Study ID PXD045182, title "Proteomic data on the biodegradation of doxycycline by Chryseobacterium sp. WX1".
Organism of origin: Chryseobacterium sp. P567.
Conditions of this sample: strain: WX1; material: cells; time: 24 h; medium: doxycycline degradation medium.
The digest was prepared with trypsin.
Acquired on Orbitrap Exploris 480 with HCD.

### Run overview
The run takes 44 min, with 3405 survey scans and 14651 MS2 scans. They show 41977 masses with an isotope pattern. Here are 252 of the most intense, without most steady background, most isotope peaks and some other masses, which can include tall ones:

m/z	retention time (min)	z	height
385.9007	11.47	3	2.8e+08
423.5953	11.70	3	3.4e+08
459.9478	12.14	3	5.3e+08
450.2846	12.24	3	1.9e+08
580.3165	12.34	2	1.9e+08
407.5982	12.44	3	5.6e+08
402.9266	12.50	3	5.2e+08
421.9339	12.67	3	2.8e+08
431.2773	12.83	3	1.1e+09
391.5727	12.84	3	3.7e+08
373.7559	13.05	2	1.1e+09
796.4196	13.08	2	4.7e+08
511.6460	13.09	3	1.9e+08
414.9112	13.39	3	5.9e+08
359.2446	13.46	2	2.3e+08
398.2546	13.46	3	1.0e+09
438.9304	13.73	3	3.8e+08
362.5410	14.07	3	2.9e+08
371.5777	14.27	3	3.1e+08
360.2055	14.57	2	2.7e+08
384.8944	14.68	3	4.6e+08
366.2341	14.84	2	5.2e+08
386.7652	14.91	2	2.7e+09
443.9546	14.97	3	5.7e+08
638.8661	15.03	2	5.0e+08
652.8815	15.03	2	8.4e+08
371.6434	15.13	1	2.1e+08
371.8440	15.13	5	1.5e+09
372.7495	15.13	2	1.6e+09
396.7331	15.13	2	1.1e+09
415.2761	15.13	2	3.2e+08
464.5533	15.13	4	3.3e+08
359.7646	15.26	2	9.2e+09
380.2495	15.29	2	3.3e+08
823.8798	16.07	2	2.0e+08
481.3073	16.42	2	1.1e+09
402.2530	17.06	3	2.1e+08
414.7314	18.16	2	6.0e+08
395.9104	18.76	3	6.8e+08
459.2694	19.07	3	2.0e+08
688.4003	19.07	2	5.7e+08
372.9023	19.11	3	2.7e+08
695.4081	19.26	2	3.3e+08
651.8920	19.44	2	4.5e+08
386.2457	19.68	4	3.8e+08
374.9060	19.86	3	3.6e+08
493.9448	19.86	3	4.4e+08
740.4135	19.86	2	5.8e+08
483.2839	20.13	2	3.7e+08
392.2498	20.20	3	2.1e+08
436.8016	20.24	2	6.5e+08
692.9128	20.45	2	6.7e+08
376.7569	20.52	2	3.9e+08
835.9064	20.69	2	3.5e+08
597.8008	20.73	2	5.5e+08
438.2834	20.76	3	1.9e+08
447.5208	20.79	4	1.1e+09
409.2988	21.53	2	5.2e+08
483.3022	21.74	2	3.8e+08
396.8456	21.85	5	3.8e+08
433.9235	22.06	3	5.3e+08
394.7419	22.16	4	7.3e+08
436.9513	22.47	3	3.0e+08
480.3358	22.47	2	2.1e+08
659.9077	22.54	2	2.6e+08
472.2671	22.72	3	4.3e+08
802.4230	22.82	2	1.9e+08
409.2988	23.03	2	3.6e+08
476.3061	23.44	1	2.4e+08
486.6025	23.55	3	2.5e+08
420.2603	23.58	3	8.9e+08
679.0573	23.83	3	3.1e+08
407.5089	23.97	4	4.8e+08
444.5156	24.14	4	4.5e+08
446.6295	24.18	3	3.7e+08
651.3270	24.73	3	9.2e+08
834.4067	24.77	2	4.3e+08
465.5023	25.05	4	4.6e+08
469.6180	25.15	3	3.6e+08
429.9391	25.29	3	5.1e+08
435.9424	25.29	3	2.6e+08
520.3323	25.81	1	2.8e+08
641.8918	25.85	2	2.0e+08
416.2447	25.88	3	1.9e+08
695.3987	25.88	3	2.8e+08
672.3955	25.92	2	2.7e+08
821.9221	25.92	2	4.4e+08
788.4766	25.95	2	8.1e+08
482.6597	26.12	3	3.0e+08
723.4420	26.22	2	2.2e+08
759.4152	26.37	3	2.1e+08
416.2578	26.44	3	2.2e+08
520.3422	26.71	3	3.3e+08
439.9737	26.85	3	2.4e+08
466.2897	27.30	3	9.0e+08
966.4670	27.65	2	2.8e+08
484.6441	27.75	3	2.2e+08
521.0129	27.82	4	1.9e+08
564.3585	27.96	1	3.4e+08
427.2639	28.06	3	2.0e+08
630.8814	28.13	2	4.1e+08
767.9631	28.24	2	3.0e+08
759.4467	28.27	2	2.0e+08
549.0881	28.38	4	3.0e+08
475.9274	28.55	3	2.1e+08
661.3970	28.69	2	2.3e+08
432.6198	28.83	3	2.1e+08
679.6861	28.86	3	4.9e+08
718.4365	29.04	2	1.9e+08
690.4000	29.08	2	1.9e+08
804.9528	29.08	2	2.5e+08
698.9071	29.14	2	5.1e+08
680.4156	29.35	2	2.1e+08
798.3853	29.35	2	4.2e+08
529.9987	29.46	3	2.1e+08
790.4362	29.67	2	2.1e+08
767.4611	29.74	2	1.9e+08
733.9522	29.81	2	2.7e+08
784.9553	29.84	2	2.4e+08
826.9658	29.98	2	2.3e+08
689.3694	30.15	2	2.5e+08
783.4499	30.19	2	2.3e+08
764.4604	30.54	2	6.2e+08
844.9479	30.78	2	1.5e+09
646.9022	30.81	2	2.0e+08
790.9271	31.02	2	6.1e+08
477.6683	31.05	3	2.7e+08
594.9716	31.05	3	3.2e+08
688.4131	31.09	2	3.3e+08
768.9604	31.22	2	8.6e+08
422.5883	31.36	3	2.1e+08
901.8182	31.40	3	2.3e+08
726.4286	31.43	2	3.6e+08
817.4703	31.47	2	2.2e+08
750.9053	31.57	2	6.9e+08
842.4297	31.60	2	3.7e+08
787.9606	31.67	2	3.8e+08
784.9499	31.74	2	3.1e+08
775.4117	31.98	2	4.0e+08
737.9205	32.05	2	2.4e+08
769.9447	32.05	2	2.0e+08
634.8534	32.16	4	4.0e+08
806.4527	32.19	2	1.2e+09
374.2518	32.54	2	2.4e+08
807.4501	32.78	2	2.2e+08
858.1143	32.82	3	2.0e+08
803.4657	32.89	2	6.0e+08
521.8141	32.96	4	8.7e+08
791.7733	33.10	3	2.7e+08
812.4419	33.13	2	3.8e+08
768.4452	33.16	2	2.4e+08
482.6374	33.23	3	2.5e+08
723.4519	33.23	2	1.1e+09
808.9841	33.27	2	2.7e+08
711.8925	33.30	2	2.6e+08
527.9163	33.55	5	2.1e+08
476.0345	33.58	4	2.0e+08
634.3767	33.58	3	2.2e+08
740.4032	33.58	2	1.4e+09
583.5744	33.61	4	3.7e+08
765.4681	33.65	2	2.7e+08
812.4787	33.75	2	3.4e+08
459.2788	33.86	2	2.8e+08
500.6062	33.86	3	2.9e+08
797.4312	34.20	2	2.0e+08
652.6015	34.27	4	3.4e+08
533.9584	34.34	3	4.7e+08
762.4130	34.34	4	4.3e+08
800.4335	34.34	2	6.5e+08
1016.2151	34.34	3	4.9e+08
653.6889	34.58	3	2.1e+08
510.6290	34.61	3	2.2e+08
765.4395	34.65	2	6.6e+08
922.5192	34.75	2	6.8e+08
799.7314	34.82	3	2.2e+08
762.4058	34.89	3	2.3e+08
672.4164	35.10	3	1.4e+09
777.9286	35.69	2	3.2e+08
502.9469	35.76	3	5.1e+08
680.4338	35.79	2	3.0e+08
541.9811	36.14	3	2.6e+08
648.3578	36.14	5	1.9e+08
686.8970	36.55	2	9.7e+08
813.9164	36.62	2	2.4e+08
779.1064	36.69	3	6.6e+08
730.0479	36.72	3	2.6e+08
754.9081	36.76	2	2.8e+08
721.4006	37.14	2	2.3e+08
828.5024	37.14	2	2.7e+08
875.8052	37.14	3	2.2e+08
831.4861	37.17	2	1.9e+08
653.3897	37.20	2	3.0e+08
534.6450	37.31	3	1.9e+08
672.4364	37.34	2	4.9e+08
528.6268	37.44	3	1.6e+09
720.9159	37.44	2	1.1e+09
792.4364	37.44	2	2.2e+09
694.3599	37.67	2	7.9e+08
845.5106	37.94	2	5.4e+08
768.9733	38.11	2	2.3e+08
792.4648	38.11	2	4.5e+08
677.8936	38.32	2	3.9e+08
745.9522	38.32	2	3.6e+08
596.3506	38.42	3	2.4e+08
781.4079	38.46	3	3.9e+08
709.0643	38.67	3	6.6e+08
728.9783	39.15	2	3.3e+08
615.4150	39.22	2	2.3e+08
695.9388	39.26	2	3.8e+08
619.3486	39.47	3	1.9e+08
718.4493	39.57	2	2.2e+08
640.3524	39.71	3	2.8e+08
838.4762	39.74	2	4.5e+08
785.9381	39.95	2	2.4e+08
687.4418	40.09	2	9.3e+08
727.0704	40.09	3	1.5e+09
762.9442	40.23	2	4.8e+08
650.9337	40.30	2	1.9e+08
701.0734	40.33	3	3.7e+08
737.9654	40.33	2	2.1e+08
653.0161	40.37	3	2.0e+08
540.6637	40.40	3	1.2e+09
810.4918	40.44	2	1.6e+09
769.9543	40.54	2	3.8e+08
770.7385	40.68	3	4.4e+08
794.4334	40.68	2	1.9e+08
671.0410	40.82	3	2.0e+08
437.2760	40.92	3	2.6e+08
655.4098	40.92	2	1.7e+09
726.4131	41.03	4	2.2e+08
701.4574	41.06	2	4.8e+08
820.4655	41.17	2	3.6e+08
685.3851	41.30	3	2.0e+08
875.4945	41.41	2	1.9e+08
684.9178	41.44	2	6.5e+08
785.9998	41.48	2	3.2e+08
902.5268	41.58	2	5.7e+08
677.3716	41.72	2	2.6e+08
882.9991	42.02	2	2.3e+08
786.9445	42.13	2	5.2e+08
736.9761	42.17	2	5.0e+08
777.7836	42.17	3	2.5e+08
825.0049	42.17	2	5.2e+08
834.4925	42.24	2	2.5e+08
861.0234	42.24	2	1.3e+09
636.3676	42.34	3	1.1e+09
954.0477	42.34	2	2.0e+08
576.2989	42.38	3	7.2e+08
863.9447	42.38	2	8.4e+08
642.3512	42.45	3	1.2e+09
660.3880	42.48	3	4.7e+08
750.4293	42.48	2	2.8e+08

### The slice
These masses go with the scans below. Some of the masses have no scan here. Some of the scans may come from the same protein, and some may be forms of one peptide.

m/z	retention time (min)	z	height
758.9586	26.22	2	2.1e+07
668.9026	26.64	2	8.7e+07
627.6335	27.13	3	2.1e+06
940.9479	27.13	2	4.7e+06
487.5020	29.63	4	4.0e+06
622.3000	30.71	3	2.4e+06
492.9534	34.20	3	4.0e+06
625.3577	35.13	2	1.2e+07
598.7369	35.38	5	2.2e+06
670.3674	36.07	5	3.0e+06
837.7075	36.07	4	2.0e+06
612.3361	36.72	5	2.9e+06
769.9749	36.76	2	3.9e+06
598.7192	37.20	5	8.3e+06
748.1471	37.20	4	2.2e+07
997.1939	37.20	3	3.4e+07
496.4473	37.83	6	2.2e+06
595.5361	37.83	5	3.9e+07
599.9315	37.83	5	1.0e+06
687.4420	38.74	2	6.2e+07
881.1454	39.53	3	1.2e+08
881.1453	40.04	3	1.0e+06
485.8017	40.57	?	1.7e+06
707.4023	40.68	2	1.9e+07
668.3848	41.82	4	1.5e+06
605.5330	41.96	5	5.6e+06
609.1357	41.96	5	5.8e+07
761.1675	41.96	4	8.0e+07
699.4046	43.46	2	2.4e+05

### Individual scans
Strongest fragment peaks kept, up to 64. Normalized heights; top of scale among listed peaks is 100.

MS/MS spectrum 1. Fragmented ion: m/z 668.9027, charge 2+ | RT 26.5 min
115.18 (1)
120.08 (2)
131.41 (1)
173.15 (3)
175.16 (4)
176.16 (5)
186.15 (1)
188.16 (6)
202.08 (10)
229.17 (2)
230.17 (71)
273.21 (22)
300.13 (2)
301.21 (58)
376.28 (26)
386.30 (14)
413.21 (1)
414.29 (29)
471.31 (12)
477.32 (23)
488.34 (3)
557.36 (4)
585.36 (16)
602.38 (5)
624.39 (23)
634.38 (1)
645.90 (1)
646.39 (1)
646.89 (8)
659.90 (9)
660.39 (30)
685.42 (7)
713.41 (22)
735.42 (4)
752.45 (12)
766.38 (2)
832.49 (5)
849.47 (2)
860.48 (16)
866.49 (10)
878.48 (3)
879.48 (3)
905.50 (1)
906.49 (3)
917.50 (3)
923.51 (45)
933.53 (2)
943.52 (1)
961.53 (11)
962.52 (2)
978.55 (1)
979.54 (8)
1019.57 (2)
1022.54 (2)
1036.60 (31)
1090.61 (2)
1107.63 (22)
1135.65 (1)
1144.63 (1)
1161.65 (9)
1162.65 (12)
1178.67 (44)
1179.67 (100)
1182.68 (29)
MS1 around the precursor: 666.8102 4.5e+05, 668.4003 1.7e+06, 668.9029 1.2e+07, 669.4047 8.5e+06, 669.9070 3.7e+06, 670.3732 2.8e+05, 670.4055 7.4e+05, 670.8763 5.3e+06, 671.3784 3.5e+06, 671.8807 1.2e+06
Peak labels: Imm-F = 120.08, whole tag = 230.17, a1 = 273.21, int GNQ = 300.13, b1 = 301.21, y1 = 376.28, a2 = 386.30, int IGNQ = 413.21, b2 = 414.29, b3 = 471.31, y2 = 477.32, a4 = 557.36, b4 = 585.36, y3 = 624.39, parent-18(2+) = 659.90, parent-17(2+) = 660.39, a5 = 685.42, b5 = 713.41, y4-17 = 735.42, y4 = 752.45, y5-17 = 849.47, b6 = 860.48, y5 = 866.49, y6-18 = 905.50, y6-17 = 906.49, y6 = 923.51, a7 = 933.53, b7-18 = 943.52, b7 = 961.53, y7-17 = 1019.57, y7 = 1036.60
Leading candidate: [TMT6plex]-AIGNQFTK[TMT6plex], probability 99%

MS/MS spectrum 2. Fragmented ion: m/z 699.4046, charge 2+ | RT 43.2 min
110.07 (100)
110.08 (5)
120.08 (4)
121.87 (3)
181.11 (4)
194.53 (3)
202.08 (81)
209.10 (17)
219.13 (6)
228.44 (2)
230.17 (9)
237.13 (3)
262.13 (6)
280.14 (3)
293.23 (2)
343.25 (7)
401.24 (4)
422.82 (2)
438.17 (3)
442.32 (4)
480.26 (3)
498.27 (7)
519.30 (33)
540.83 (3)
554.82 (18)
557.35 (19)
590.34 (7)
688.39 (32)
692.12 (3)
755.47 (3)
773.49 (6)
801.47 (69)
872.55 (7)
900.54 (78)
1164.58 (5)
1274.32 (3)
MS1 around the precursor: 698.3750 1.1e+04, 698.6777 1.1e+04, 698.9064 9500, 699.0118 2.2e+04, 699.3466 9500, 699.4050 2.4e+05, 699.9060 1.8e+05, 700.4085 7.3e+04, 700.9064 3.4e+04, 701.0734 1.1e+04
Peak labels: Imm-H = 110.07, int HA-28 = 181.11, int HA = 209.10, y2 = 219.13, whole tag = 230.17, int VH = 237.13, int HAA = 280.14, b1 = 343.25, b2 = 442.32, y5-18 = 480.26, y5 = 498.27, b7(2+) = 519.30, b8(2+) = 554.82, b3 = 557.35, b9(2+) = 590.34, b4 = 688.39, b5 = 801.47, a6 = 872.55, b6 = 900.54
Leading candidate: [TMT6plex]-LVDMLVHAASL, probability 99%

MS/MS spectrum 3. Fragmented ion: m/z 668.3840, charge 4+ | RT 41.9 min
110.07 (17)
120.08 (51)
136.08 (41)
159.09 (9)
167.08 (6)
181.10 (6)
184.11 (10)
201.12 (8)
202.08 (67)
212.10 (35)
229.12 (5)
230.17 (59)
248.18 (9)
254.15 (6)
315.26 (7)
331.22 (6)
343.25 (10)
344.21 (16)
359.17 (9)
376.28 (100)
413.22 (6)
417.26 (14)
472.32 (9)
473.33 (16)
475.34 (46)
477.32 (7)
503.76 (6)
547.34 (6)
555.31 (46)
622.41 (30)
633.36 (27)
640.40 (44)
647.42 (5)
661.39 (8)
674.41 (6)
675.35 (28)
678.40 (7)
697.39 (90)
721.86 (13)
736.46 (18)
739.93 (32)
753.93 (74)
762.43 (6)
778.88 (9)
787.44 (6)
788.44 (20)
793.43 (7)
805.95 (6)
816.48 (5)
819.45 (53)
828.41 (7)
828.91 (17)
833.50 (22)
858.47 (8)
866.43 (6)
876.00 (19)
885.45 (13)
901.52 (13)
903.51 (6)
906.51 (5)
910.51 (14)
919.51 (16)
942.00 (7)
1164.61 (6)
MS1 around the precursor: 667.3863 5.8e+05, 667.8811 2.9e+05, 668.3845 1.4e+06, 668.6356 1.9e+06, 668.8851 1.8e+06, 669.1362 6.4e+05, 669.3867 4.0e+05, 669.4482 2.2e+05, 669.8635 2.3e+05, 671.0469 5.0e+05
Peak labels: Imm-F = 120.08, int PN-28 = 184.11, int SI = 201.12, int PN = 212.10, whole tag = 230.17, b1 = 331.22, int PNF = 359.17, y1 = 376.28, y5(2+) = 417.26, y2 = 475.34, y3 = 622.41, b7(2+) = 633.36, b4 = 678.40, b9(2+) = 697.39, y4 = 736.46, b10(2+) = 753.93, b5 = 793.43, y5-17 = 816.48, b11(2+) = 819.45, y5 = 833.50, b12(2+) = 876.00, y6-17 = 903.51, b13-18(2+) = 910.51, b13(2+) = 919.51
Leading candidate: [TMT6plex]-TSIFDK[TMT6plex]DAGIMLSPNFVK[TMT6plex], probability 99%

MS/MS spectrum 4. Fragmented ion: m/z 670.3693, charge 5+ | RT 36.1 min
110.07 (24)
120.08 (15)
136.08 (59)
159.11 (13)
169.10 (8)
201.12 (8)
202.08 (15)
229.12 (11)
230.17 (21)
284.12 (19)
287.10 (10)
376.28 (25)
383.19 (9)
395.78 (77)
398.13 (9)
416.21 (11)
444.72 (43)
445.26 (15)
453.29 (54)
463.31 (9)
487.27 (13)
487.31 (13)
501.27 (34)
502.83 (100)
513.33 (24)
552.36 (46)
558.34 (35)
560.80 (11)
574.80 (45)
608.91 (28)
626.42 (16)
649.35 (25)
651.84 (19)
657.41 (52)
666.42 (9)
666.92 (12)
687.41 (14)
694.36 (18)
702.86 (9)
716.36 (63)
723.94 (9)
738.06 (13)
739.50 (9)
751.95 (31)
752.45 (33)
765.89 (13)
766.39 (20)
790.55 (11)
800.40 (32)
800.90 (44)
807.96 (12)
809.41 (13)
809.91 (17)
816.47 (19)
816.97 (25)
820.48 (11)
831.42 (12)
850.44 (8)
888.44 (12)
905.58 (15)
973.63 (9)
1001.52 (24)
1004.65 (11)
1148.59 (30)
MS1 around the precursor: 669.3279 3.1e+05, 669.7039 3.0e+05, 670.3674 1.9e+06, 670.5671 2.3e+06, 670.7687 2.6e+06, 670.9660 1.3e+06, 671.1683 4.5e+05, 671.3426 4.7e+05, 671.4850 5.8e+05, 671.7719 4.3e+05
Peak labels: Imm-H = 110.07, Imm-F = 120.08, Imm-Y = 136.08, int EV-28 = 201.12, int EV = 229.12, whole tag = 230.17, int PGE = 284.12, int GND = 287.10, y1 = 376.28, int PGEV = 383.19, y3(2+) = 395.78, b5(2+) = 416.21, b6(2+) = 444.72, y4(2+) = 453.29, b7(2+) = 501.27, y5(2+) = 502.83, y6(2+) = 552.36, b8(2+) = 574.80, y7(2+) = 608.91, b10(2+) = 651.84, y8-18(2+) = 657.41, y8(2+) = 666.42, y8(2+) isotope = 666.92, b4 = 694.36, b11(2+) = 716.36, y10(2+) = 751.95, y10(2+) isotope = 752.45, b12(2+) = 765.89, b12(2+) isotope = 766.39, y3 = 790.55, b13-18(2+) = 800.40, b13-18(2+) isotope = 800.90, y11-17(2+) = 807.96, b13(2+) = 809.41, b13(2+) isotope = 809.91, y11(2+) = 816.47, y11(2+) isotope = 816.97, b5 = 831.42, b6 = 888.44, y4 = 905.58, b7 = 1001.52, y5 = 1004.65, b8 = 1148.59
Leading candidate: [TMT6plex]-YDSVHGIFPGEVSVEGNDLVVN[Deamidated]GK[TMT6plex]K[TMT6plex], probability 99%

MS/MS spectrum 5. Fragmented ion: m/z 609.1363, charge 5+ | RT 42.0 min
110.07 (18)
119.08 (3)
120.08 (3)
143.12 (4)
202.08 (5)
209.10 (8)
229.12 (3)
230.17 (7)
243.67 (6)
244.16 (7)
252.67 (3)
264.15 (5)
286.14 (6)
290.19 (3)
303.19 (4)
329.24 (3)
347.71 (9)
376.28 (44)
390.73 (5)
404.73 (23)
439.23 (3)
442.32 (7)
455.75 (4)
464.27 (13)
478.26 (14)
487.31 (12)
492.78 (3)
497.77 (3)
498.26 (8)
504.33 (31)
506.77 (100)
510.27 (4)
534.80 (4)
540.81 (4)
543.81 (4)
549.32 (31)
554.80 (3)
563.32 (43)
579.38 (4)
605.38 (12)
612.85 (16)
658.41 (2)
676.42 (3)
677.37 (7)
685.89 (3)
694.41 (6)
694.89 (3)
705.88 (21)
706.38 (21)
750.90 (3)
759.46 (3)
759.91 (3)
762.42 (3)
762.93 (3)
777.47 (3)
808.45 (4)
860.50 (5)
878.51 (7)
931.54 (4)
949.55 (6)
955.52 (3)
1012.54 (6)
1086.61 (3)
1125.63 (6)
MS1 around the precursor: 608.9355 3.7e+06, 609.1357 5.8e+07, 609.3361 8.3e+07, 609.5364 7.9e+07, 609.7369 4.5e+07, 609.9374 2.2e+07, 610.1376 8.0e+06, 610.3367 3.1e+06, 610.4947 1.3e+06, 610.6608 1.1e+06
Peak labels: Imm-H = 110.07, Imm-F = 120.08, int HA = 209.10, int VE = 229.12, whole tag = 230.17, y2-17(2+) = 244.16, y2(2+) = 252.67, int VEG = 286.14, b3(2+) = 290.19, y3(2+) = 303.19, b1 = 329.24, b4(2+) = 347.71, y1 = 376.28, b5(2+) = 404.73, int TTVH = 439.23, b2 = 442.32, b6(2+) = 478.26, y2-17 = 487.31, b7-18(2+) = 497.77, b7-17(2+) = 498.26, y2 = 504.33, b7(2+) = 506.77, y8-18(2+) = 534.80, y8(2+) = 543.81, b8-17(2+) = 554.80, b8(2+) = 563.32, b3 = 579.38, y3 = 605.38, b9(2+) = 612.85, y4-18 = 658.41, y4 = 676.42, b10(2+) = 677.37, b4 = 694.41, b11(2+) = 705.88, b11(2+) isotope = 706.38, y12-18(2+) = 750.90, y5-18 = 759.46, y12(2+) = 759.91, b12(2+) = 762.42, b12(2+) isotope = 762.93, y5 = 777.47, b5 = 808.45, y6-18 = 860.50, y6 = 878.51, y7-18 = 931.54, y7 = 949.55, b6 = 955.52, b7 = 1012.54, y8 = 1086.61, b8 = 1125.63
Leading candidate: [TMT6plex]-VIHDNFGIVEGLMTTVHATTATQK[TMT6plex], probability 99%

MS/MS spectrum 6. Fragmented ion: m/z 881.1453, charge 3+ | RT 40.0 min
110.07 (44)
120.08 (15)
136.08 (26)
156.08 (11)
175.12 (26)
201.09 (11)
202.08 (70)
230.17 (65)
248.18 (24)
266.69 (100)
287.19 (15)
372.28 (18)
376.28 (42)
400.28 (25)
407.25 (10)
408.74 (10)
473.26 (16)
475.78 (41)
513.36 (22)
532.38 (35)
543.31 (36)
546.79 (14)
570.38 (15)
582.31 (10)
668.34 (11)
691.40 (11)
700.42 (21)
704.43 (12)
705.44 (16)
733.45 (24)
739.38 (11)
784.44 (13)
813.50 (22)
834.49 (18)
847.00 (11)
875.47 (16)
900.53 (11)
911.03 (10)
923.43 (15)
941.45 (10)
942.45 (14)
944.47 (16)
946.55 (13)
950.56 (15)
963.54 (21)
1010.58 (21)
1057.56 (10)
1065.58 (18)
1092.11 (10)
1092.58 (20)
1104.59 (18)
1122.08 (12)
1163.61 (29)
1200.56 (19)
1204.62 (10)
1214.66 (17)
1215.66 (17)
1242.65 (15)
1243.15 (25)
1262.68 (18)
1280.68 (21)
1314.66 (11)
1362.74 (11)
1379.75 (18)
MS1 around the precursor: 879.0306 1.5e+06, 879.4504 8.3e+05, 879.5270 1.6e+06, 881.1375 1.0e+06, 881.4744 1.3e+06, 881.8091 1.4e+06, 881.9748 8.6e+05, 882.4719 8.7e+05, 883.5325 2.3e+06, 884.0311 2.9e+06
Peak labels: Imm-F = 120.08, Imm-Y = 136.08, y1 = 175.12, int EA = 201.09, whole tag = 230.17, y2(2+) = 266.69, b1 = 287.19, a2 = 372.28, b2 = 400.28, y6(2+) = 475.78, b3 = 513.36, y2 = 532.38, b4 = 570.38, y4 = 704.43, b5 = 733.45, b6 = 834.49, parent-17(3+) = 875.47, y6 = 950.56, b7 = 963.54, b8 = 1092.58, b9 = 1163.61, b10 = 1262.68, y9 = 1280.68, y10 = 1379.75
Leading candidate: [TMT6plex]-GILGYTEEAVVSQDFVGDK[TMT6plex]R, probability 99%

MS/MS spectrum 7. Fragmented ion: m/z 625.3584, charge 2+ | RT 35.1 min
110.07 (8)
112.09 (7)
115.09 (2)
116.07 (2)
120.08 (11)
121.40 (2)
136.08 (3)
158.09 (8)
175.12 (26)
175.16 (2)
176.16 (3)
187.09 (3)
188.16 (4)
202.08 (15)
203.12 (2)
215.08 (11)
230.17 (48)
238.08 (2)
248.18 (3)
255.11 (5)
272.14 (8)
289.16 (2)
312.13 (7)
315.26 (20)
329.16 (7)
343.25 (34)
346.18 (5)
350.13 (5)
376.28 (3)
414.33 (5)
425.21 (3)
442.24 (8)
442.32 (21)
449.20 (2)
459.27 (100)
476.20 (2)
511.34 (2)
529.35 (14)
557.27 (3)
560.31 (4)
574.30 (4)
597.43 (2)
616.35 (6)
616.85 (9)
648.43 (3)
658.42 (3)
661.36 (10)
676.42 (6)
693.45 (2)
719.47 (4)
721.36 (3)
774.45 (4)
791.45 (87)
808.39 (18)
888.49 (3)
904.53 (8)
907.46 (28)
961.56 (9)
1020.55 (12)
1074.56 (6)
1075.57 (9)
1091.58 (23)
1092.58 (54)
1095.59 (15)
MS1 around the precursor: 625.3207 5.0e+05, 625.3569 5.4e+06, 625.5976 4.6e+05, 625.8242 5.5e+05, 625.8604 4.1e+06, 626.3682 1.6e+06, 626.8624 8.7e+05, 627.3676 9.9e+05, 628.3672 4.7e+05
Peak labels: Imm-R-17 = 112.09, Imm-F = 120.08, y1-17 = 158.09, y1 = 175.12, whole tag = 230.17, y2-17 = 272.14, y2 = 289.16, a1 = 315.26, y3-17 = 329.16, b1 = 343.25, y3 = 346.18, int SFD = 350.13, a2 = 414.33, y4-17 = 442.24, b2 = 442.32, int VSFD = 449.20, y4 = 459.27, b3-18 = 511.34, b3 = 529.35, y5-17 = 557.27, y5 = 574.30, parent-18(2+) = 616.35, parent-17(2+) = 616.85, a4 = 648.43, b4-18 = 658.42, b4 = 676.42, y6 = 721.36, b5 = 791.45, y7 = 808.39, b6 = 904.53, y8 = 907.46, b7 = 961.56
Leading candidate: [TMT6plex]-LVSFDLGNR, probability 99%

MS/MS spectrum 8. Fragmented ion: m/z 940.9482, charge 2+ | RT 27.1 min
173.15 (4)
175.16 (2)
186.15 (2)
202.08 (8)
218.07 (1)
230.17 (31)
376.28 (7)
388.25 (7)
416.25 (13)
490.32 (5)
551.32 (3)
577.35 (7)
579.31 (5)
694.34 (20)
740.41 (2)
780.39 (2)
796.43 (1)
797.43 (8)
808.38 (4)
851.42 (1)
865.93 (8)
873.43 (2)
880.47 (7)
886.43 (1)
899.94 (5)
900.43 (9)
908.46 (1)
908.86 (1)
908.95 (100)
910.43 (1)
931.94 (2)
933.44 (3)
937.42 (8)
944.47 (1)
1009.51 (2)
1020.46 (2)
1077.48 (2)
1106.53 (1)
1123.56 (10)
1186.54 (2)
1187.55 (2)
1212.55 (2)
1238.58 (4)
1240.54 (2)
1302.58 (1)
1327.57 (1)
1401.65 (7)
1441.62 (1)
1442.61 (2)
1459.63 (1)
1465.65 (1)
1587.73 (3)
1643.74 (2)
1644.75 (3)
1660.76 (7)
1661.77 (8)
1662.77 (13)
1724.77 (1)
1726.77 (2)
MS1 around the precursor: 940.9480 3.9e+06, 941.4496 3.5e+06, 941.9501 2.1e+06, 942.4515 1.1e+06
Peak labels: whole tag = 230.17, y1 = 376.28, a1 = 388.25, b1 = 416.25, y2 = 490.32, a2 = 551.32, y3 = 577.35, b2 = 579.31, b3 = 694.34, y4 = 740.41, a4 = 780.39, y5 = 797.43, b4 = 808.38, y6-64 = 880.47, parent-64(2+) = 908.95, parent-18(2+) = 931.94, b5 = 937.42, y6 = 944.47, y7-64 = 1009.51, b6-64 = 1020.46, b7-64 = 1077.48, y8-64 = 1123.56, y8 = 1187.55, y9-64 = 1238.58, b8-64 = 1240.54, y9 = 1302.58, b9-64 = 1327.57, y10-64 = 1401.65, b10-64 = 1441.62, b10-64 isotope = 1442.61, y10 = 1465.65
Leading candidate: [TMT6plex]-WYDNEM[Oxidation]GYSNK[TMT6plex], probability 99%

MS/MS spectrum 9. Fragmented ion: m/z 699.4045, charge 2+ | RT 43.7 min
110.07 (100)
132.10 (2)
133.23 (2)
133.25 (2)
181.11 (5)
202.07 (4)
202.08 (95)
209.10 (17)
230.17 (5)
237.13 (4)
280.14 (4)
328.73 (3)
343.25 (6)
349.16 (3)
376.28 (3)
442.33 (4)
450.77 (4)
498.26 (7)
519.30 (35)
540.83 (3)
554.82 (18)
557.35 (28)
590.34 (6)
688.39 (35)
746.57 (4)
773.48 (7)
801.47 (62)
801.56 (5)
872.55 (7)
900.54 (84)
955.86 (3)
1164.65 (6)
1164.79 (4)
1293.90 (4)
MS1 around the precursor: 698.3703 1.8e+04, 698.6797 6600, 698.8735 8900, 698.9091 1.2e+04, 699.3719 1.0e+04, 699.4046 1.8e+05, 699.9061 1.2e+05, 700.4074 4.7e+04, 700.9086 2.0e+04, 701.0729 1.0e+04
The same precursor as scan 2. The peaks in common include scan 2's b3, b4, b5, b6, b7(2+), b8(2+), b9(2+) and y5.
Peak labels: Imm-H = 110.07, y1 = 132.10, int HA-28 = 181.11, int HA = 209.10, whole tag = 230.17, int VH = 237.13, int HAA = 280.14, b1 = 343.25, b2 = 442.33, y5 = 498.26, b7(2+) = 519.30, b8(2+) = 554.82, b3 = 557.35, b9(2+) = 590.34, b4 = 688.39, a5 = 773.48, b5 = 801.47, b6 = 900.54
Leading candidate: [TMT6plex]-LVDMLVHAASL, probability 99%

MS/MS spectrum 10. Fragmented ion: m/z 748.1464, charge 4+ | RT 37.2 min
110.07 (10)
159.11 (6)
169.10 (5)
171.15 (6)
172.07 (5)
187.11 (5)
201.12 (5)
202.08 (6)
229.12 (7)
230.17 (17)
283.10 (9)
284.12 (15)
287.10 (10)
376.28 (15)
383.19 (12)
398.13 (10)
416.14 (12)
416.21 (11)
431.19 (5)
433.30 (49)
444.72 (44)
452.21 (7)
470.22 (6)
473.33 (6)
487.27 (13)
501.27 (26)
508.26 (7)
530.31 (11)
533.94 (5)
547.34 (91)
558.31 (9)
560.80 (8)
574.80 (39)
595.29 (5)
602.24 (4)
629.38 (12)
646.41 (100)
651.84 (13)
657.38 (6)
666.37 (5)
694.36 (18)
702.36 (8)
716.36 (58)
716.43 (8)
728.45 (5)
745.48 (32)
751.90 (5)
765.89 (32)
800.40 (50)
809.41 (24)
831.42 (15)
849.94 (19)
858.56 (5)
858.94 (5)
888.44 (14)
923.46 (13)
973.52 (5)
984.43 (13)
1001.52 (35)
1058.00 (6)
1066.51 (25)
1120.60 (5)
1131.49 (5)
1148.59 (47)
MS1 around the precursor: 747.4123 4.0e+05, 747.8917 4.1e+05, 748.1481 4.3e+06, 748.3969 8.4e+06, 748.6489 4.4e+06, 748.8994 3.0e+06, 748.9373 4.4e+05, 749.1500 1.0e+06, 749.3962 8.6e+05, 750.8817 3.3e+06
Against scan 4, this peptide measures about 358.25 Da lighter. The peaks in common include scan 4's b7(2+), b8, b8(2+), b10(2+), b11(2+), b12(2+), b13(2+) and y1. Shifted by that mass: scan 4's y4 to 547.34 (y3 here), y5 to 646.41 (y4 here).
Peak labels: Imm-H = 110.07, int SV-28 = 159.11, int SV-18 = 169.10, int GN = 172.07, int SV = 187.11, int EV-28 = 201.12, int EV = 229.12, whole tag = 230.17, int PGE = 284.12, int GND = 287.10, y1 = 376.28, int PGEV = 383.19, int EGND = 416.14, b5(2+) = 416.21, int FPGE = 431.19, y2 = 433.30, b6(2+) = 444.72, int PGEVS = 470.22, b7(2+) = 501.27, b2 = 508.26, y3-17 = 530.31, y3 = 547.34, b8(2+) = 574.80, b3 = 595.29, y4-17 = 629.38, y4 = 646.41, b10(2+) = 651.84, a4 = 666.37, b4 = 694.36, b11(2+) = 716.36, y5-17 = 728.45, y5 = 745.48, b12(2+) = 765.89, b13-18(2+) = 800.40, b13(2+) = 809.41, b5 = 831.42, b14-18(2+) = 849.94, y6 = 858.56, b14(2+) = 858.94, b6 = 888.44, b15(2+) = 923.46, b7 = 1001.52, b18-17(2+) = 1058.00, b18(2+) = 1066.51, a8 = 1120.60, b8 = 1148.59
Leading candidate: [TMT6plex]-YDSVHGIFPGEVSVEGNDLVVNGK[TMT6plex], probability 99%

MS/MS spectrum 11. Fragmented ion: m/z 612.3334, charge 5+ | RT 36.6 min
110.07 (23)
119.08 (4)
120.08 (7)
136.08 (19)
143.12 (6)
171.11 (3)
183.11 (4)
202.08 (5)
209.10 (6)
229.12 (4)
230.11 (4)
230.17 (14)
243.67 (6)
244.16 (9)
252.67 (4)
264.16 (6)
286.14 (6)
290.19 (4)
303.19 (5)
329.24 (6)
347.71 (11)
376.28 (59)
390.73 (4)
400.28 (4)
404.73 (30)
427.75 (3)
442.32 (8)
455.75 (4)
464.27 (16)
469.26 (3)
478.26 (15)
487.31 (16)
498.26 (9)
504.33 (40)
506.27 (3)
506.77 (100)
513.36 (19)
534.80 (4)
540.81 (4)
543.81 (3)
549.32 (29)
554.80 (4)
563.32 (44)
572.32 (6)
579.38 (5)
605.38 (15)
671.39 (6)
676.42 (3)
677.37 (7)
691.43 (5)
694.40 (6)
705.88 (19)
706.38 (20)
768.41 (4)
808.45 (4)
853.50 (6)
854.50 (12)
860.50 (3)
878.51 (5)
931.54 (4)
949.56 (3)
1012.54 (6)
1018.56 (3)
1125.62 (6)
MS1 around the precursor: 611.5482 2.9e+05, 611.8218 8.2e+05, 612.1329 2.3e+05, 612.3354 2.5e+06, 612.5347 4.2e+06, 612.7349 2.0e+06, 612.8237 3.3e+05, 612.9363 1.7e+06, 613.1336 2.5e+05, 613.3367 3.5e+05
Against scan 5, this peptide measures about 15.99 Da heavier. Shared peaks include that scan's y2, y2(2+), y3, y3(2+), y4, y6, y7 and y8(2+).
Peak labels: Imm-H = 110.07, Imm-F = 120.08, int GI-28 = 143.12, int GI = 171.11, int HA = 209.10, int VE = 229.12, int TQ = 230.11, whole tag = 230.17, y2-17(2+) = 244.16, y2(2+) = 252.67, int VEG = 286.14, b3(2+) = 290.19, y3(2+) = 303.19, b1 = 329.24, b4(2+) = 347.71, y1 = 376.28, b5(2+) = 404.73, b2 = 442.32, b6-18(2+) = 469.26, b6(2+) = 478.26, y2-17 = 487.31, b7-17(2+) = 498.26, y2 = 504.33, b7(2+) = 506.77, y8-18(2+) = 534.80, y8(2+) = 543.81, b8-17(2+) = 554.80, b8(2+) = 563.32, b3 = 579.38, y3 = 605.38, y4 = 676.42, b10(2+) = 677.37, b4 = 694.40, b11(2+) = 705.88, b11(2+) isotope = 706.38, b5 = 808.45, y6-18 = 860.50, y6 = 878.51, y7-18 = 931.54, y7 = 949.56, b7 = 1012.54, b8 = 1125.62
Leading candidate: [TMT6plex]-VIHDNFGIVEGLM[Oxidation]TTVHATTATQK[TMT6plex], probability 99%

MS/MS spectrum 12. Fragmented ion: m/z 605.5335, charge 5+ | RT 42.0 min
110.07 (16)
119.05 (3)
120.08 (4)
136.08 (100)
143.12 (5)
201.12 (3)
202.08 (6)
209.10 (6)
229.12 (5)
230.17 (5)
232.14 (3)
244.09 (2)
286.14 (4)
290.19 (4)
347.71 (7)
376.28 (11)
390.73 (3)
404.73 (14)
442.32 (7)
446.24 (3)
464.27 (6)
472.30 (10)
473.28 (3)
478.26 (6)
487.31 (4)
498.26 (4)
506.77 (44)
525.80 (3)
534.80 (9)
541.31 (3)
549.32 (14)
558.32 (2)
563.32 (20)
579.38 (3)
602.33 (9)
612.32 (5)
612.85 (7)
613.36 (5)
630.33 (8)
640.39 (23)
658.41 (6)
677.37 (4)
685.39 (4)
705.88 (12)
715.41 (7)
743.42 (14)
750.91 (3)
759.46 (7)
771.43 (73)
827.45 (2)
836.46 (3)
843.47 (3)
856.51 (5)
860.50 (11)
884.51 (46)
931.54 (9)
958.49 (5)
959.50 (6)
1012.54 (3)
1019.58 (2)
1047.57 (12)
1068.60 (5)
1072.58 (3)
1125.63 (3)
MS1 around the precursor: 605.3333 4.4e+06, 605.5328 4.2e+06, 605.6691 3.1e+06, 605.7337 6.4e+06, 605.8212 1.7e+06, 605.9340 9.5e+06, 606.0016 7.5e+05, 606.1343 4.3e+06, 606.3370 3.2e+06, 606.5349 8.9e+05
Against scan 5, the neutral mass is about 18.01 Da lighter. The peaks in common include that scan's b7, b7(2+), b8, b8(2+), b9(2+), b10(2+), b11(2+) and y1. Moved by the same mass: that scan's y4 to 658.41, y5 to 759.46, y6 to 860.50, y7 to 931.54, y8 to 1068.60.
Peak labels: Imm-H = 110.07, Imm-F = 120.08, whole tag = 230.17, int VEG = 286.14, b3(2+) = 290.19, b4(2+) = 347.71, y1 = 376.28, b5(2+) = 404.73, b2 = 442.32, b6(2+) = 478.26, y2-17 = 487.31, b7-17(2+) = 498.26, b7(2+) = 506.77, y8-18(2+) = 525.80, y8(2+) = 534.80, b8(2+) = 563.32, b3 = 579.38, b9(2+) = 612.85, y4 = 658.41, b10(2+) = 677.37, y11(2+) = 685.39, b11(2+) = 705.88, y12(2+) = 750.91, y5 = 759.46, y14-17(2+) = 827.45, y6-17 = 843.47, y6 = 860.50, y7 = 931.54, b7 = 1012.54, y8 = 1068.60, b8 = 1125.63
Leading candidate: [TMT6plex]-VIHDNFGIVEGLMTTVHATTAT[Dehydrated]QK[TMT6plex], probability 80%; alternatively [TMT6plex]-VIHDNFGIVEGLMTTVHATT[Dehydrated]ATQK[TMT6plex], probability 10%
The doubt is over which residue is modified.

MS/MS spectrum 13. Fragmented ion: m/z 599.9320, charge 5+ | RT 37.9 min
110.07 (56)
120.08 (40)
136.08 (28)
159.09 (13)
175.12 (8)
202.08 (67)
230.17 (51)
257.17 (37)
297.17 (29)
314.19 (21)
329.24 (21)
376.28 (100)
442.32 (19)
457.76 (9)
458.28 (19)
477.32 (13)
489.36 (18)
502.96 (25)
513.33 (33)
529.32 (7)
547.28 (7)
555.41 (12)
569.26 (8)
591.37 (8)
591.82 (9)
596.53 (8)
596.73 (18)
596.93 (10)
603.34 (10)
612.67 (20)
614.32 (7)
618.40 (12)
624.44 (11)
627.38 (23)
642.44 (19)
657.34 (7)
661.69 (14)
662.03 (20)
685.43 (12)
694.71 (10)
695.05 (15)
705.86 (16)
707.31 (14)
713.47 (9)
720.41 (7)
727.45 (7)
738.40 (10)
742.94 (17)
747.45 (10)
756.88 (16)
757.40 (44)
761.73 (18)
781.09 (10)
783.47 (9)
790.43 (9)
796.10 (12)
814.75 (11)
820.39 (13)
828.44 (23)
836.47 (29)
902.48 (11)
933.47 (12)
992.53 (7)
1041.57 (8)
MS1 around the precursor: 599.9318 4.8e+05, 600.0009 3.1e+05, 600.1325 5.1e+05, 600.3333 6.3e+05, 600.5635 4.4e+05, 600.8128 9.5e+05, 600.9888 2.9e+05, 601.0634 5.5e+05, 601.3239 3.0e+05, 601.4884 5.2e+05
Peak labels: none made
Leading candidate: none found

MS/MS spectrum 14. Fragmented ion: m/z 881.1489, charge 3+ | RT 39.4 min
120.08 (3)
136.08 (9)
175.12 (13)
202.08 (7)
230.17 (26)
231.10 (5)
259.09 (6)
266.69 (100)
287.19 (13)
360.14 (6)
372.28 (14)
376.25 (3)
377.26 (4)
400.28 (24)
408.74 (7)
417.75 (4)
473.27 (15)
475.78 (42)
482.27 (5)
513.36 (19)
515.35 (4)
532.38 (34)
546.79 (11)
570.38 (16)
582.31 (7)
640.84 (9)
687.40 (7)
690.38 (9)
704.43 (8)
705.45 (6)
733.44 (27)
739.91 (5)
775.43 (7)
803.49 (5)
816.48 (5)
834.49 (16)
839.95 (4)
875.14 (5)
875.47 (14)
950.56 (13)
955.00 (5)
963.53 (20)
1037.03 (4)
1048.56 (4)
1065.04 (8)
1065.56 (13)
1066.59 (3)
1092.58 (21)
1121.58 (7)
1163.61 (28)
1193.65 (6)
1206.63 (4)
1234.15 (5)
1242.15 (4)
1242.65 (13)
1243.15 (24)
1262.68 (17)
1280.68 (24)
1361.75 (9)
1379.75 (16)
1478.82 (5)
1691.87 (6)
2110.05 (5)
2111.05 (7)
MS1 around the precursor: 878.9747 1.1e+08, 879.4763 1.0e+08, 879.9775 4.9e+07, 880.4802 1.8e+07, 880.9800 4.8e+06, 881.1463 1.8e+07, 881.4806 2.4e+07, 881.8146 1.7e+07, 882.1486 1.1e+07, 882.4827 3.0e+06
Same precursor as scan 6. Shared peaks include that scan's y1, y2, y2(2+), y4, y6, y6(2+), y9 and y10.
Peak labels: Imm-F = 120.08, Imm-Y = 136.08, y1 = 175.12, whole tag = 230.17, int TE = 231.10, int EE = 259.09, y2(2+) = 266.69, b1 = 287.19, int TEE = 360.14, a2 = 372.28, b2 = 400.28, y6(2+) = 475.78, b3 = 513.36, y2-17 = 515.35, y2 = 532.38, b4 = 570.38, y9(2+) = 640.84, y4-17 = 687.40, y10(2+) = 690.38, y4 = 704.43, a5 = 705.45, b5 = 733.44, y11(2+) = 739.91, y12(2+) = 775.43, y5 = 803.49, b6-18 = 816.48, b6 = 834.49, y13(2+) = 839.95, parent-18(3+) = 875.14, parent-17(3+) = 875.47, y6 = 950.56, y15(2+) = 955.00, b7 = 963.53, y7-17 = 1048.56, y17(2+) = 1065.04, b8 = 1092.58, y18(2+) = 1121.58, b9 = 1163.61, y8 = 1193.65, b10 = 1262.68, y9 = 1280.68, b11 = 1361.75, y10 = 1379.75, y11 = 1478.82, b14 = 1691.87, b18 = 2110.05, y17-18 = 2111.05
Leading candidate: [TMT6plex]-GILGYTEEAVVSQDFVGDK[TMT6plex]R, probability 99%

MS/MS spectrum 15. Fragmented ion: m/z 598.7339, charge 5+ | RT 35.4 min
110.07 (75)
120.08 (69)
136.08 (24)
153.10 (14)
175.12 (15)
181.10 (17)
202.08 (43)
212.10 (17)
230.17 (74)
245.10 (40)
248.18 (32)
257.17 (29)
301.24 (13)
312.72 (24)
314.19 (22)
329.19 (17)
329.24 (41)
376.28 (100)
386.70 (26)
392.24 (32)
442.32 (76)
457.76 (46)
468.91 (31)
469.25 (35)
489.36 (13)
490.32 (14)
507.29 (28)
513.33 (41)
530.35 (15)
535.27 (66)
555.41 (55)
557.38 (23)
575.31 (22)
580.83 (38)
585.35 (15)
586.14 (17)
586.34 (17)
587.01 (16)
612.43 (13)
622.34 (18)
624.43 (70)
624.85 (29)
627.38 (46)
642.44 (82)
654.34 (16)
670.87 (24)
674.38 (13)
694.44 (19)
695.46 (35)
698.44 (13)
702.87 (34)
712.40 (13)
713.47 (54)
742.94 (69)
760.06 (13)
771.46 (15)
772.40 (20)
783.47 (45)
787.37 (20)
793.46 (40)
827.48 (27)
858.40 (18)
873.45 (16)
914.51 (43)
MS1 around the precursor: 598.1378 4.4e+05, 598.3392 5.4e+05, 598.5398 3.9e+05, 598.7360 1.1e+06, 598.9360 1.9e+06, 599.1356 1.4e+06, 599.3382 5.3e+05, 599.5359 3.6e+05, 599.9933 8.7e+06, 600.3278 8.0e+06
Peak labels: Imm-H = 110.07, Imm-F = 120.08, whole tag = 230.17, int PM[Oxidation] = 245.10, y2(2+) = 257.17, a1 = 301.24, y3(2+) = 314.19, b1 = 329.24, y1 = 376.28, y5(2+) = 392.24, b2 = 442.32, y6(2+) = 457.76, y10(3+) = 468.91, y10(3+) isotope = 469.25, y7(2+) = 507.29, y2 = 513.33, b3 = 555.41, y8(2+) = 580.83, y9-64(2+) = 622.34, b4-18 = 624.43, y3 = 627.38, b4 = 642.44, y9(2+) = 654.34, y10-64(2+) = 670.87, b5-18 = 695.46, y10(2+) = 702.87, b5 = 713.47, b10(2+) = 742.94, int PSK[TMT6plex]DD = 772.40, y5 = 783.47, b11(2+) = 793.46, int PSK[TMT6plex]DDT = 873.45, y6 = 914.51
Leading candidate: [TMT6plex]-VILSAPSK[TMT6plex]DDTPM[Oxidation]FVMGVNHK[TMT6plex], probability 99%

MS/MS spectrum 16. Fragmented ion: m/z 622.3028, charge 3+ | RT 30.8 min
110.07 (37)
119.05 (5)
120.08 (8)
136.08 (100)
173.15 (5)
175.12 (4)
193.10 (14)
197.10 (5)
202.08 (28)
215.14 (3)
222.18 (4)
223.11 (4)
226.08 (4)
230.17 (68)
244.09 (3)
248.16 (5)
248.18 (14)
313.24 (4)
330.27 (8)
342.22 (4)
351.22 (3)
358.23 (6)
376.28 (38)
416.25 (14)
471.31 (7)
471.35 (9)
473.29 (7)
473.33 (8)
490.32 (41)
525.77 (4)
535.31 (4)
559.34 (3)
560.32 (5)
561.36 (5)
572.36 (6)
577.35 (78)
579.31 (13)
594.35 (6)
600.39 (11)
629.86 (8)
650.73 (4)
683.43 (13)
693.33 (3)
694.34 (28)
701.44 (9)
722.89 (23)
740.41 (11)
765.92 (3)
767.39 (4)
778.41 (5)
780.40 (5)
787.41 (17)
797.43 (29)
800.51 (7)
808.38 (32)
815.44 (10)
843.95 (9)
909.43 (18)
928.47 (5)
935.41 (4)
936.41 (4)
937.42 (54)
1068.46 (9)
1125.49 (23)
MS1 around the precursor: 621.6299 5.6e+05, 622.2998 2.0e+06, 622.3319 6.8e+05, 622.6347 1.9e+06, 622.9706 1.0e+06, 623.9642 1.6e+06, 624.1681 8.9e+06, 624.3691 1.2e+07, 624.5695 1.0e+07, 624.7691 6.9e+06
Against scan 8, this peptide measures about 16.00 Da lighter. Shared peaks include that scan's b3, b4, b5, y1, y2, y3, y4 and y5. Moved by the same mass: scan 8's y6 to 928.47.
Peak labels: Imm-Y = 136.08, int NE-18 = 226.08, whole tag = 230.17, int NE = 244.09, y1 = 376.28, b1 = 416.25, y2-17 = 473.29, y2 = 490.32, y3-18 = 559.34, y3-17 = 560.32, y3 = 577.35, b2 = 579.31, b3 = 694.34, y4 = 740.41, y5-17 = 780.40, y5 = 797.43, b4 = 808.38, a5 = 909.43, y6 = 928.47, b5 = 937.42, b6 = 1068.46, b7 = 1125.49
Leading candidate: [TMT6plex]-WYDNEMGYSNK[TMT6plex], probability 99%

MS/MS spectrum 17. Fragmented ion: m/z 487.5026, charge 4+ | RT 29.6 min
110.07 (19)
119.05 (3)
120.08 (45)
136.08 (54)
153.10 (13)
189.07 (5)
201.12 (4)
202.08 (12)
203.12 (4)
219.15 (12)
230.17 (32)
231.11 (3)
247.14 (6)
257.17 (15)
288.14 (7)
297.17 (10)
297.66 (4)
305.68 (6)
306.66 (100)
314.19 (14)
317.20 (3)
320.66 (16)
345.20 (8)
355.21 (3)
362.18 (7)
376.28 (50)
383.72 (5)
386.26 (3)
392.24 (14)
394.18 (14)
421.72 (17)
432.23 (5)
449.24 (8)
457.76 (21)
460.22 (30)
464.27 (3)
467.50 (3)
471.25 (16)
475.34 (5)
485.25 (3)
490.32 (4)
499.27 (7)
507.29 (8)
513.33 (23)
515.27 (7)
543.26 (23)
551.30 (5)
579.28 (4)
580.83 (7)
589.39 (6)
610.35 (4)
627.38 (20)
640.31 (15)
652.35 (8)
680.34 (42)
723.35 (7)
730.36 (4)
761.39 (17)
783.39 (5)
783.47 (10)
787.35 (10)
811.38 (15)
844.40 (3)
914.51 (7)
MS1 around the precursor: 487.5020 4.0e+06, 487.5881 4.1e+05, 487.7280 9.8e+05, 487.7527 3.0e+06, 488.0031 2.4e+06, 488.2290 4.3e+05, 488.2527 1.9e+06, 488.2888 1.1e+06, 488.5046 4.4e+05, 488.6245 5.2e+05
Relative to scan 15, the neutral mass is about 1042.65 Da lighter. Shared peaks include that scan's y3, y3(2+), y5, y5(2+), y6, y6(2+), y7(2+) and y8(2+).
Peak labels: Imm-H = 110.07, Imm-F = 120.08, int MG = 189.07, int FV-28 = 219.15, whole tag = 230.17, int FV = 247.14, y2(2+) = 257.17, int VMG = 288.14, y3-17(2+) = 305.68, y3(2+) = 314.19, a1 = 317.20, b1 = 345.20, y4-17(2+) = 355.21, y1 = 376.28, y5-17(2+) = 383.72, y5(2+) = 392.24, int M[Oxidation]FV = 394.18, a2 = 432.23, y6-17(2+) = 449.24, y6(2+) = 457.76, b2 = 460.22, y7(2+) = 507.29, y2 = 513.33, a3 = 515.27, b3 = 543.26, y8(2+) = 580.83, y3-17 = 610.35, y3 = 627.38, b4 = 640.31, b5-64 = 723.35, y5 = 783.47, b5 = 787.35, y6 = 914.51
Leading candidate: [TMT6plex]-DDT[Dehydrated]PM[Oxidation]FVMGVNHK[TMT6plex], probability 90%

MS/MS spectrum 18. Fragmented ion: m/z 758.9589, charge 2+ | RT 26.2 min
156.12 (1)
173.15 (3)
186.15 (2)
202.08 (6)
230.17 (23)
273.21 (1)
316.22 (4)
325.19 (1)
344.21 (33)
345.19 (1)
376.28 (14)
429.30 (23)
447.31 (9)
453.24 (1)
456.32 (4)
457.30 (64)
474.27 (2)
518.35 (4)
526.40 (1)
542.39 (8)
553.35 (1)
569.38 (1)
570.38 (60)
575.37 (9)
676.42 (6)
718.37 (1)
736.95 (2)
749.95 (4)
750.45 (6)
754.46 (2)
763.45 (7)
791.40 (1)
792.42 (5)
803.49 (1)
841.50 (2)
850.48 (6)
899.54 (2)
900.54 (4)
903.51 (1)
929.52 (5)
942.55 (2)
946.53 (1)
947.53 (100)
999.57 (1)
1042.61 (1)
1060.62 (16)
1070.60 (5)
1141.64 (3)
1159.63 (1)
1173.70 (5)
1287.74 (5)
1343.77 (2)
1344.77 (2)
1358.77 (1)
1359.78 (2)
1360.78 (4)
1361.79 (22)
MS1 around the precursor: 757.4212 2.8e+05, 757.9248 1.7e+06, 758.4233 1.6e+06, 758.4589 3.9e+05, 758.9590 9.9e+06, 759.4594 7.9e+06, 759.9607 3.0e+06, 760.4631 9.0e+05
Peak labels: whole tag = 230.17, a1 = 316.22, b1 = 344.21, y1 = 376.28, a2 = 429.30, y2 = 447.31, b2 = 457.30, y8(2+) = 474.27, y3 = 518.35, a3 = 542.39, b3-17 = 553.35, b3 = 570.38, y4 = 575.37, y5 = 676.42, parent-18(2+) = 749.95, parent-17(2+) = 750.45, b5 = 754.46, y6 = 763.45, b6 = 841.50, y7 = 850.48, y8-18 = 929.52, b7 = 942.55, y8 = 947.53, b8 = 999.57, y9-18 = 1042.61, y9 = 1060.62, b9 = 1070.60, b10 = 1141.64, y10 = 1173.70
Leading candidate: [TMT6plex]-NIIPSSTGAAK[TMT6plex], probability 99%

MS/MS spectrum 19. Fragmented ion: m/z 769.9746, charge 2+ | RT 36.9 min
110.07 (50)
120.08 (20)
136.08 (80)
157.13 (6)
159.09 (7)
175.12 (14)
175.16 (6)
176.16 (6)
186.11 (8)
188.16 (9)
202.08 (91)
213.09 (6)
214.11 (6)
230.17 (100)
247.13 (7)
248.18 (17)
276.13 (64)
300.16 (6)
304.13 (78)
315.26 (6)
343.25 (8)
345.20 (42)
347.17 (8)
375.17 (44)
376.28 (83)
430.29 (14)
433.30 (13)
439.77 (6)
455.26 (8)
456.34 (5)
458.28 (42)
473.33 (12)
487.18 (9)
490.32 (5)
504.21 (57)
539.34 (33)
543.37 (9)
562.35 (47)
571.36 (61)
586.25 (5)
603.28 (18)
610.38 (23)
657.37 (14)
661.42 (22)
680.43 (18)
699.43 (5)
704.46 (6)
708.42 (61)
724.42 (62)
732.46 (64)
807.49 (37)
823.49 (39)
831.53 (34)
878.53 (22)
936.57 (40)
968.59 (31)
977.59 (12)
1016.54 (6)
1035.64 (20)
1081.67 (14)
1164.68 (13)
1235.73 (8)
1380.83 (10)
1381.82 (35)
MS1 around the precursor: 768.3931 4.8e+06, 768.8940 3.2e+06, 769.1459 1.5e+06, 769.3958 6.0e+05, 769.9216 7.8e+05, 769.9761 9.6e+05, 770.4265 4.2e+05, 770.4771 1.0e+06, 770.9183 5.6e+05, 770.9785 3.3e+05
Peak labels: Imm-H = 110.07, Imm-W = 159.09, whole tag = 230.17, b1 = 345.20, y1 = 376.28, a2 = 430.29, b6(2+) = 439.77, b2 = 458.28, a3 = 543.37, y2 = 562.35, b3 = 571.36, y3 = 661.42, a4 = 680.43, b4 = 708.42, y4 = 732.46, b5 = 807.49, y5 = 831.53, b6 = 878.53, y6 = 968.59, b7 = 977.59, y7 = 1081.67
Leading candidate: [TMT6plex]-DILHVAVWK[TMT6plex], probability 99%

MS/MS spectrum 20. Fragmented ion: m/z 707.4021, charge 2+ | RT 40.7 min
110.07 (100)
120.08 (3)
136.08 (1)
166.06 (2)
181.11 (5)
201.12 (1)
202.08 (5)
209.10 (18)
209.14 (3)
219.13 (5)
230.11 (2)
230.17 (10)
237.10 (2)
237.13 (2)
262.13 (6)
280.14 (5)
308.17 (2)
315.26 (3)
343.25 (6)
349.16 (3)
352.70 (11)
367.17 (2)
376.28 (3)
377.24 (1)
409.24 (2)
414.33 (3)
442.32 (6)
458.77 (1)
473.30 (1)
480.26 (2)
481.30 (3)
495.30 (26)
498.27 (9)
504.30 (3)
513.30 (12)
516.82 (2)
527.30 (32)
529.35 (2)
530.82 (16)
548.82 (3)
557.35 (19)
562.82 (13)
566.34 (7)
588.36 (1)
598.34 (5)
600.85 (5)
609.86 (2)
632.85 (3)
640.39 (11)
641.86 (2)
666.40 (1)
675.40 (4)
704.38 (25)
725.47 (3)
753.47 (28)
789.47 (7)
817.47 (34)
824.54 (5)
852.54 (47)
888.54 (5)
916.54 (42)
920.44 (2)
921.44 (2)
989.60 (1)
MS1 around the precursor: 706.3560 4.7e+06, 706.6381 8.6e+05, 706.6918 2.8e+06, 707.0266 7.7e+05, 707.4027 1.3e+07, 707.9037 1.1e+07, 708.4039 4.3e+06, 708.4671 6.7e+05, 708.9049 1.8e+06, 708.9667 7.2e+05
Relative to scan 2, the neutral mass is about 16.00 Da heavier. Recurring here: scan 2's b1, b2, b3, y2 and y5. Shifted by that mass, divided by the ion's charge: scan 2's b4 to 704.38, b5 to 817.47, b6 to 916.54, b7(2+) to 527.30, b8(2+) to 562.82.
Peak labels: Imm-H = 110.07, int HA-28 = 181.11, y2-18 = 201.12, int HA = 209.10, int VH-28 = 209.14, y2 = 219.13, int AAS = 230.11, whole tag = 230.17, int VH = 237.13, int HAA = 280.14, int VHA = 308.17, a1 = 315.26, b1 = 343.25, int HAAS = 367.17, a2 = 414.33, b2 = 442.32, y5-18 = 480.26, y5 = 498.27, b7(2+) = 527.30, a3 = 529.35, b3 = 557.35, b8(2+) = 562.82, b9(2+) = 598.34, b10-18(2+) = 632.85, b4-64 = 640.39, b10(2+) = 641.86, parent-64(2+) = 675.40, b4 = 704.38, b5-64 = 753.47, a5 = 789.47, b5 = 817.47, b6-64 = 852.54, a6 = 888.54, b6 = 916.54, b7-64 = 989.60
Leading candidate: [TMT6plex]-LVDM[Oxidation]LVHAASL, probability 99%

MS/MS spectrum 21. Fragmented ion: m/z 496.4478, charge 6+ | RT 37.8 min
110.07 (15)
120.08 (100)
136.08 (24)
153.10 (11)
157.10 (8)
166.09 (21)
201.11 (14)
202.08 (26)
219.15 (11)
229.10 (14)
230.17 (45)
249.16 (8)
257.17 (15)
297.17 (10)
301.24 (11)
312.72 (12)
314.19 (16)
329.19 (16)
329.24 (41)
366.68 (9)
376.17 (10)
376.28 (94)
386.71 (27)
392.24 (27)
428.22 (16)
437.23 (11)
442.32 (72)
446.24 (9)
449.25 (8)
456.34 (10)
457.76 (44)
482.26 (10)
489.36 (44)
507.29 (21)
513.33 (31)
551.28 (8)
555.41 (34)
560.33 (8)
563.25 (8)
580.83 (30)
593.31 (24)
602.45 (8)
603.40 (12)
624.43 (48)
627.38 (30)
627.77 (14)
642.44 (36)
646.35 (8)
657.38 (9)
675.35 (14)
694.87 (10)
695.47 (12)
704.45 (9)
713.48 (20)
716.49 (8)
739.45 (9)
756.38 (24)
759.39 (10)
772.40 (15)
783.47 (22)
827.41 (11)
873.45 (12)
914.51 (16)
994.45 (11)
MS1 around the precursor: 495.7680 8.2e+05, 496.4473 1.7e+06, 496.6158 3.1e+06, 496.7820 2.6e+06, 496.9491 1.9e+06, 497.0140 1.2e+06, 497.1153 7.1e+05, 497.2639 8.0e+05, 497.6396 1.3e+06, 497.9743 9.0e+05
Relative to scan 15, the neutral mass is about 15.99 Da lighter. Recurring here: scan 15's y3, y3(2+), y5, y5(2+), y6, y6(2+), y7(2+) and y8(2+). Moved by the same mass, divided by the ion's charge: scan 15's y9(2+) to 646.35, y10(2+) to 694.87.
Peak labels: Imm-H = 110.07, Imm-F = 120.08, int GV = 157.10, int PM-28 = 201.11, int PM = 229.10, whole tag = 230.17, y2(2+) = 257.17, a1 = 301.24, y3(2+) = 314.19, b1 = 329.24, int PMF = 376.17, y1 = 376.28, y5(2+) = 392.24, b2 = 442.32, y6-17(2+) = 449.25, y6(2+) = 457.76, y7(2+) = 507.29, y2 = 513.33, b3 = 555.41, int SK[TMT6plex]D = 560.33, y8(2+) = 580.83, b4-18 = 624.43, y3 = 627.38, b4 = 642.44, y9(2+) = 646.35, int PSK[TMT6plex]D = 657.38, int SK[TMT6plex]DD = 675.35, y10(2+) = 694.87, b5-18 = 695.47, b5 = 713.48, int PSK[TMT6plex]DD = 772.40, y5 = 783.47, int PSK[TMT6plex]DDT = 873.45, y6 = 914.51
Leading candidate: [TMT6plex]-VILSAPSK[TMT6plex]DDTPMFVMGVNHK[TMT6plex], probability 99%

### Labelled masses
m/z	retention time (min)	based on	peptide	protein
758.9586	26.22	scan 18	[TMT6plex]-NIIPSSTGAAK[TMT6plex]	gap
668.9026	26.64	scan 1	[TMT6plex]-AIGNQFTK[TMT6plex]	DNA gyrase/topoisomerase IV subunit A (A0A411DMK3)
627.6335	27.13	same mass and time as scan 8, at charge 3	[TMT6plex]-WYDNEM[Oxidation]GYSNK[TMT6plex]	gap
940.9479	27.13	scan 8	[TMT6plex]-WYDNEM[Oxidation]GYSNK[TMT6plex]	gap
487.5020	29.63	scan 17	[TMT6plex]-DDT[Dehydrated]PM[Oxidation]FVMGVNHK[TMT6plex]	gap
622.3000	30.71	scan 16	[TMT6plex]-WYDNEMGYSNK[TMT6plex]	gap
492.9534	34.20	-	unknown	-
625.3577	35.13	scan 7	[TMT6plex]-LVSFDLGNR	DNA gyrase/topoisomerase IV subunit A (A0A411DMK3)
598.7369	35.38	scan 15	[TMT6plex]-VILSAPSK[TMT6plex]DDTPM[Oxidation]FVMGVNHK[TMT6plex]	gap
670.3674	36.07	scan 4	[TMT6plex]-YDSVHGIFPGEVSVEGNDLVVN[Deamidated]GK[TMT6plex]K[TMT6plex]	gap
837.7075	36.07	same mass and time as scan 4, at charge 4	[TMT6plex]-YDSVHGIFPGEVSVEGNDLVVN[Deamidated]GK[TMT6plex]K[TMT6plex]	gap
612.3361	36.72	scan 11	[TMT6plex]-VIHDNFGIVEGLM[Oxidation]TTVHATTATQK[TMT6plex]	gap
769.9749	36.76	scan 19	[TMT6plex]-DILHVAVWK[TMT6plex]	DNA gyrase/topoisomerase IV subunit A (A0A411DMK3)
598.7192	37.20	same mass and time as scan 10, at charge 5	[TMT6plex]-YDSVHGIFPGEVSVEGNDLVVNGK[TMT6plex]	gap
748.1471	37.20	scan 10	[TMT6plex]-YDSVHGIFPGEVSVEGNDLVVNGK[TMT6plex]	gap
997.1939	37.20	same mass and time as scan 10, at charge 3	[TMT6plex]-YDSVHGIFPGEVSVEGNDLVVNGK[TMT6plex]	gap
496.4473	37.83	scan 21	[TMT6plex]-VILSAPSK[TMT6plex]DDTPMFVMGVNHK[TMT6plex]	gap
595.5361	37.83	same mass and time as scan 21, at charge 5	[TMT6plex]-VILSAPSK[TMT6plex]DDTPMFVMGVNHK[TMT6plex]	gap
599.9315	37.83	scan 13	unknown	-
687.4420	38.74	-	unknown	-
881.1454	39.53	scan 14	[TMT6plex]-GILGYTEEAVVSQDFVGDK[TMT6plex]R	gap
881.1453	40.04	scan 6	[TMT6plex]-GILGYTEEAVVSQDFVGDK[TMT6plex]R	gap
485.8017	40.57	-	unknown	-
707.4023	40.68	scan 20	[TMT6plex]-LVDM[Oxidation]LVHAASL	gap
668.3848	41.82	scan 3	[TMT6plex]-TSIFDK[TMT6plex]DAGIMLSPNFVK[TMT6plex]	gap
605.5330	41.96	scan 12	[TMT6plex]-VIHDNFGIVEGLMTTVHATTAT[Dehydrated]QK[TMT6plex] (site uncertain)	gap
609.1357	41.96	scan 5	[TMT6plex]-VIHDNFGIVEGLMTTVHATTATQK[TMT6plex]	gap
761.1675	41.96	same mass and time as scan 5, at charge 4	[TMT6plex]-VIHDNFGIVEGLMTTVHATTATQK[TMT6plex]	gap
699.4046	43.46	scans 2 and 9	[TMT6plex]-LVDMLVHAASL	gap

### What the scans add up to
- Scans 1, 7 and 19: 3 peptides of DNA gyrase/topoisomerase IV subunit A (EU348_10420, A0A411DMK3, Chryseobacterium indologenes). These scans cover residues 538-546, 702-710 and 806-813 of its 863 residues.
- Scans 2, 3, 4, 5, 6, 8, 9, 10, 11, 12, 14, 15, 16, 17, 18, 20 and 21: 10 peptides of Glyceraldehyde-3-phosphate dehydrogenase (gap, A0A411DKE2, Chryseobacterium indologenes). These scans cover residues 48-72, 118-138, 163-186, 205-215, 272-309 and 313-334 of its 334 residues.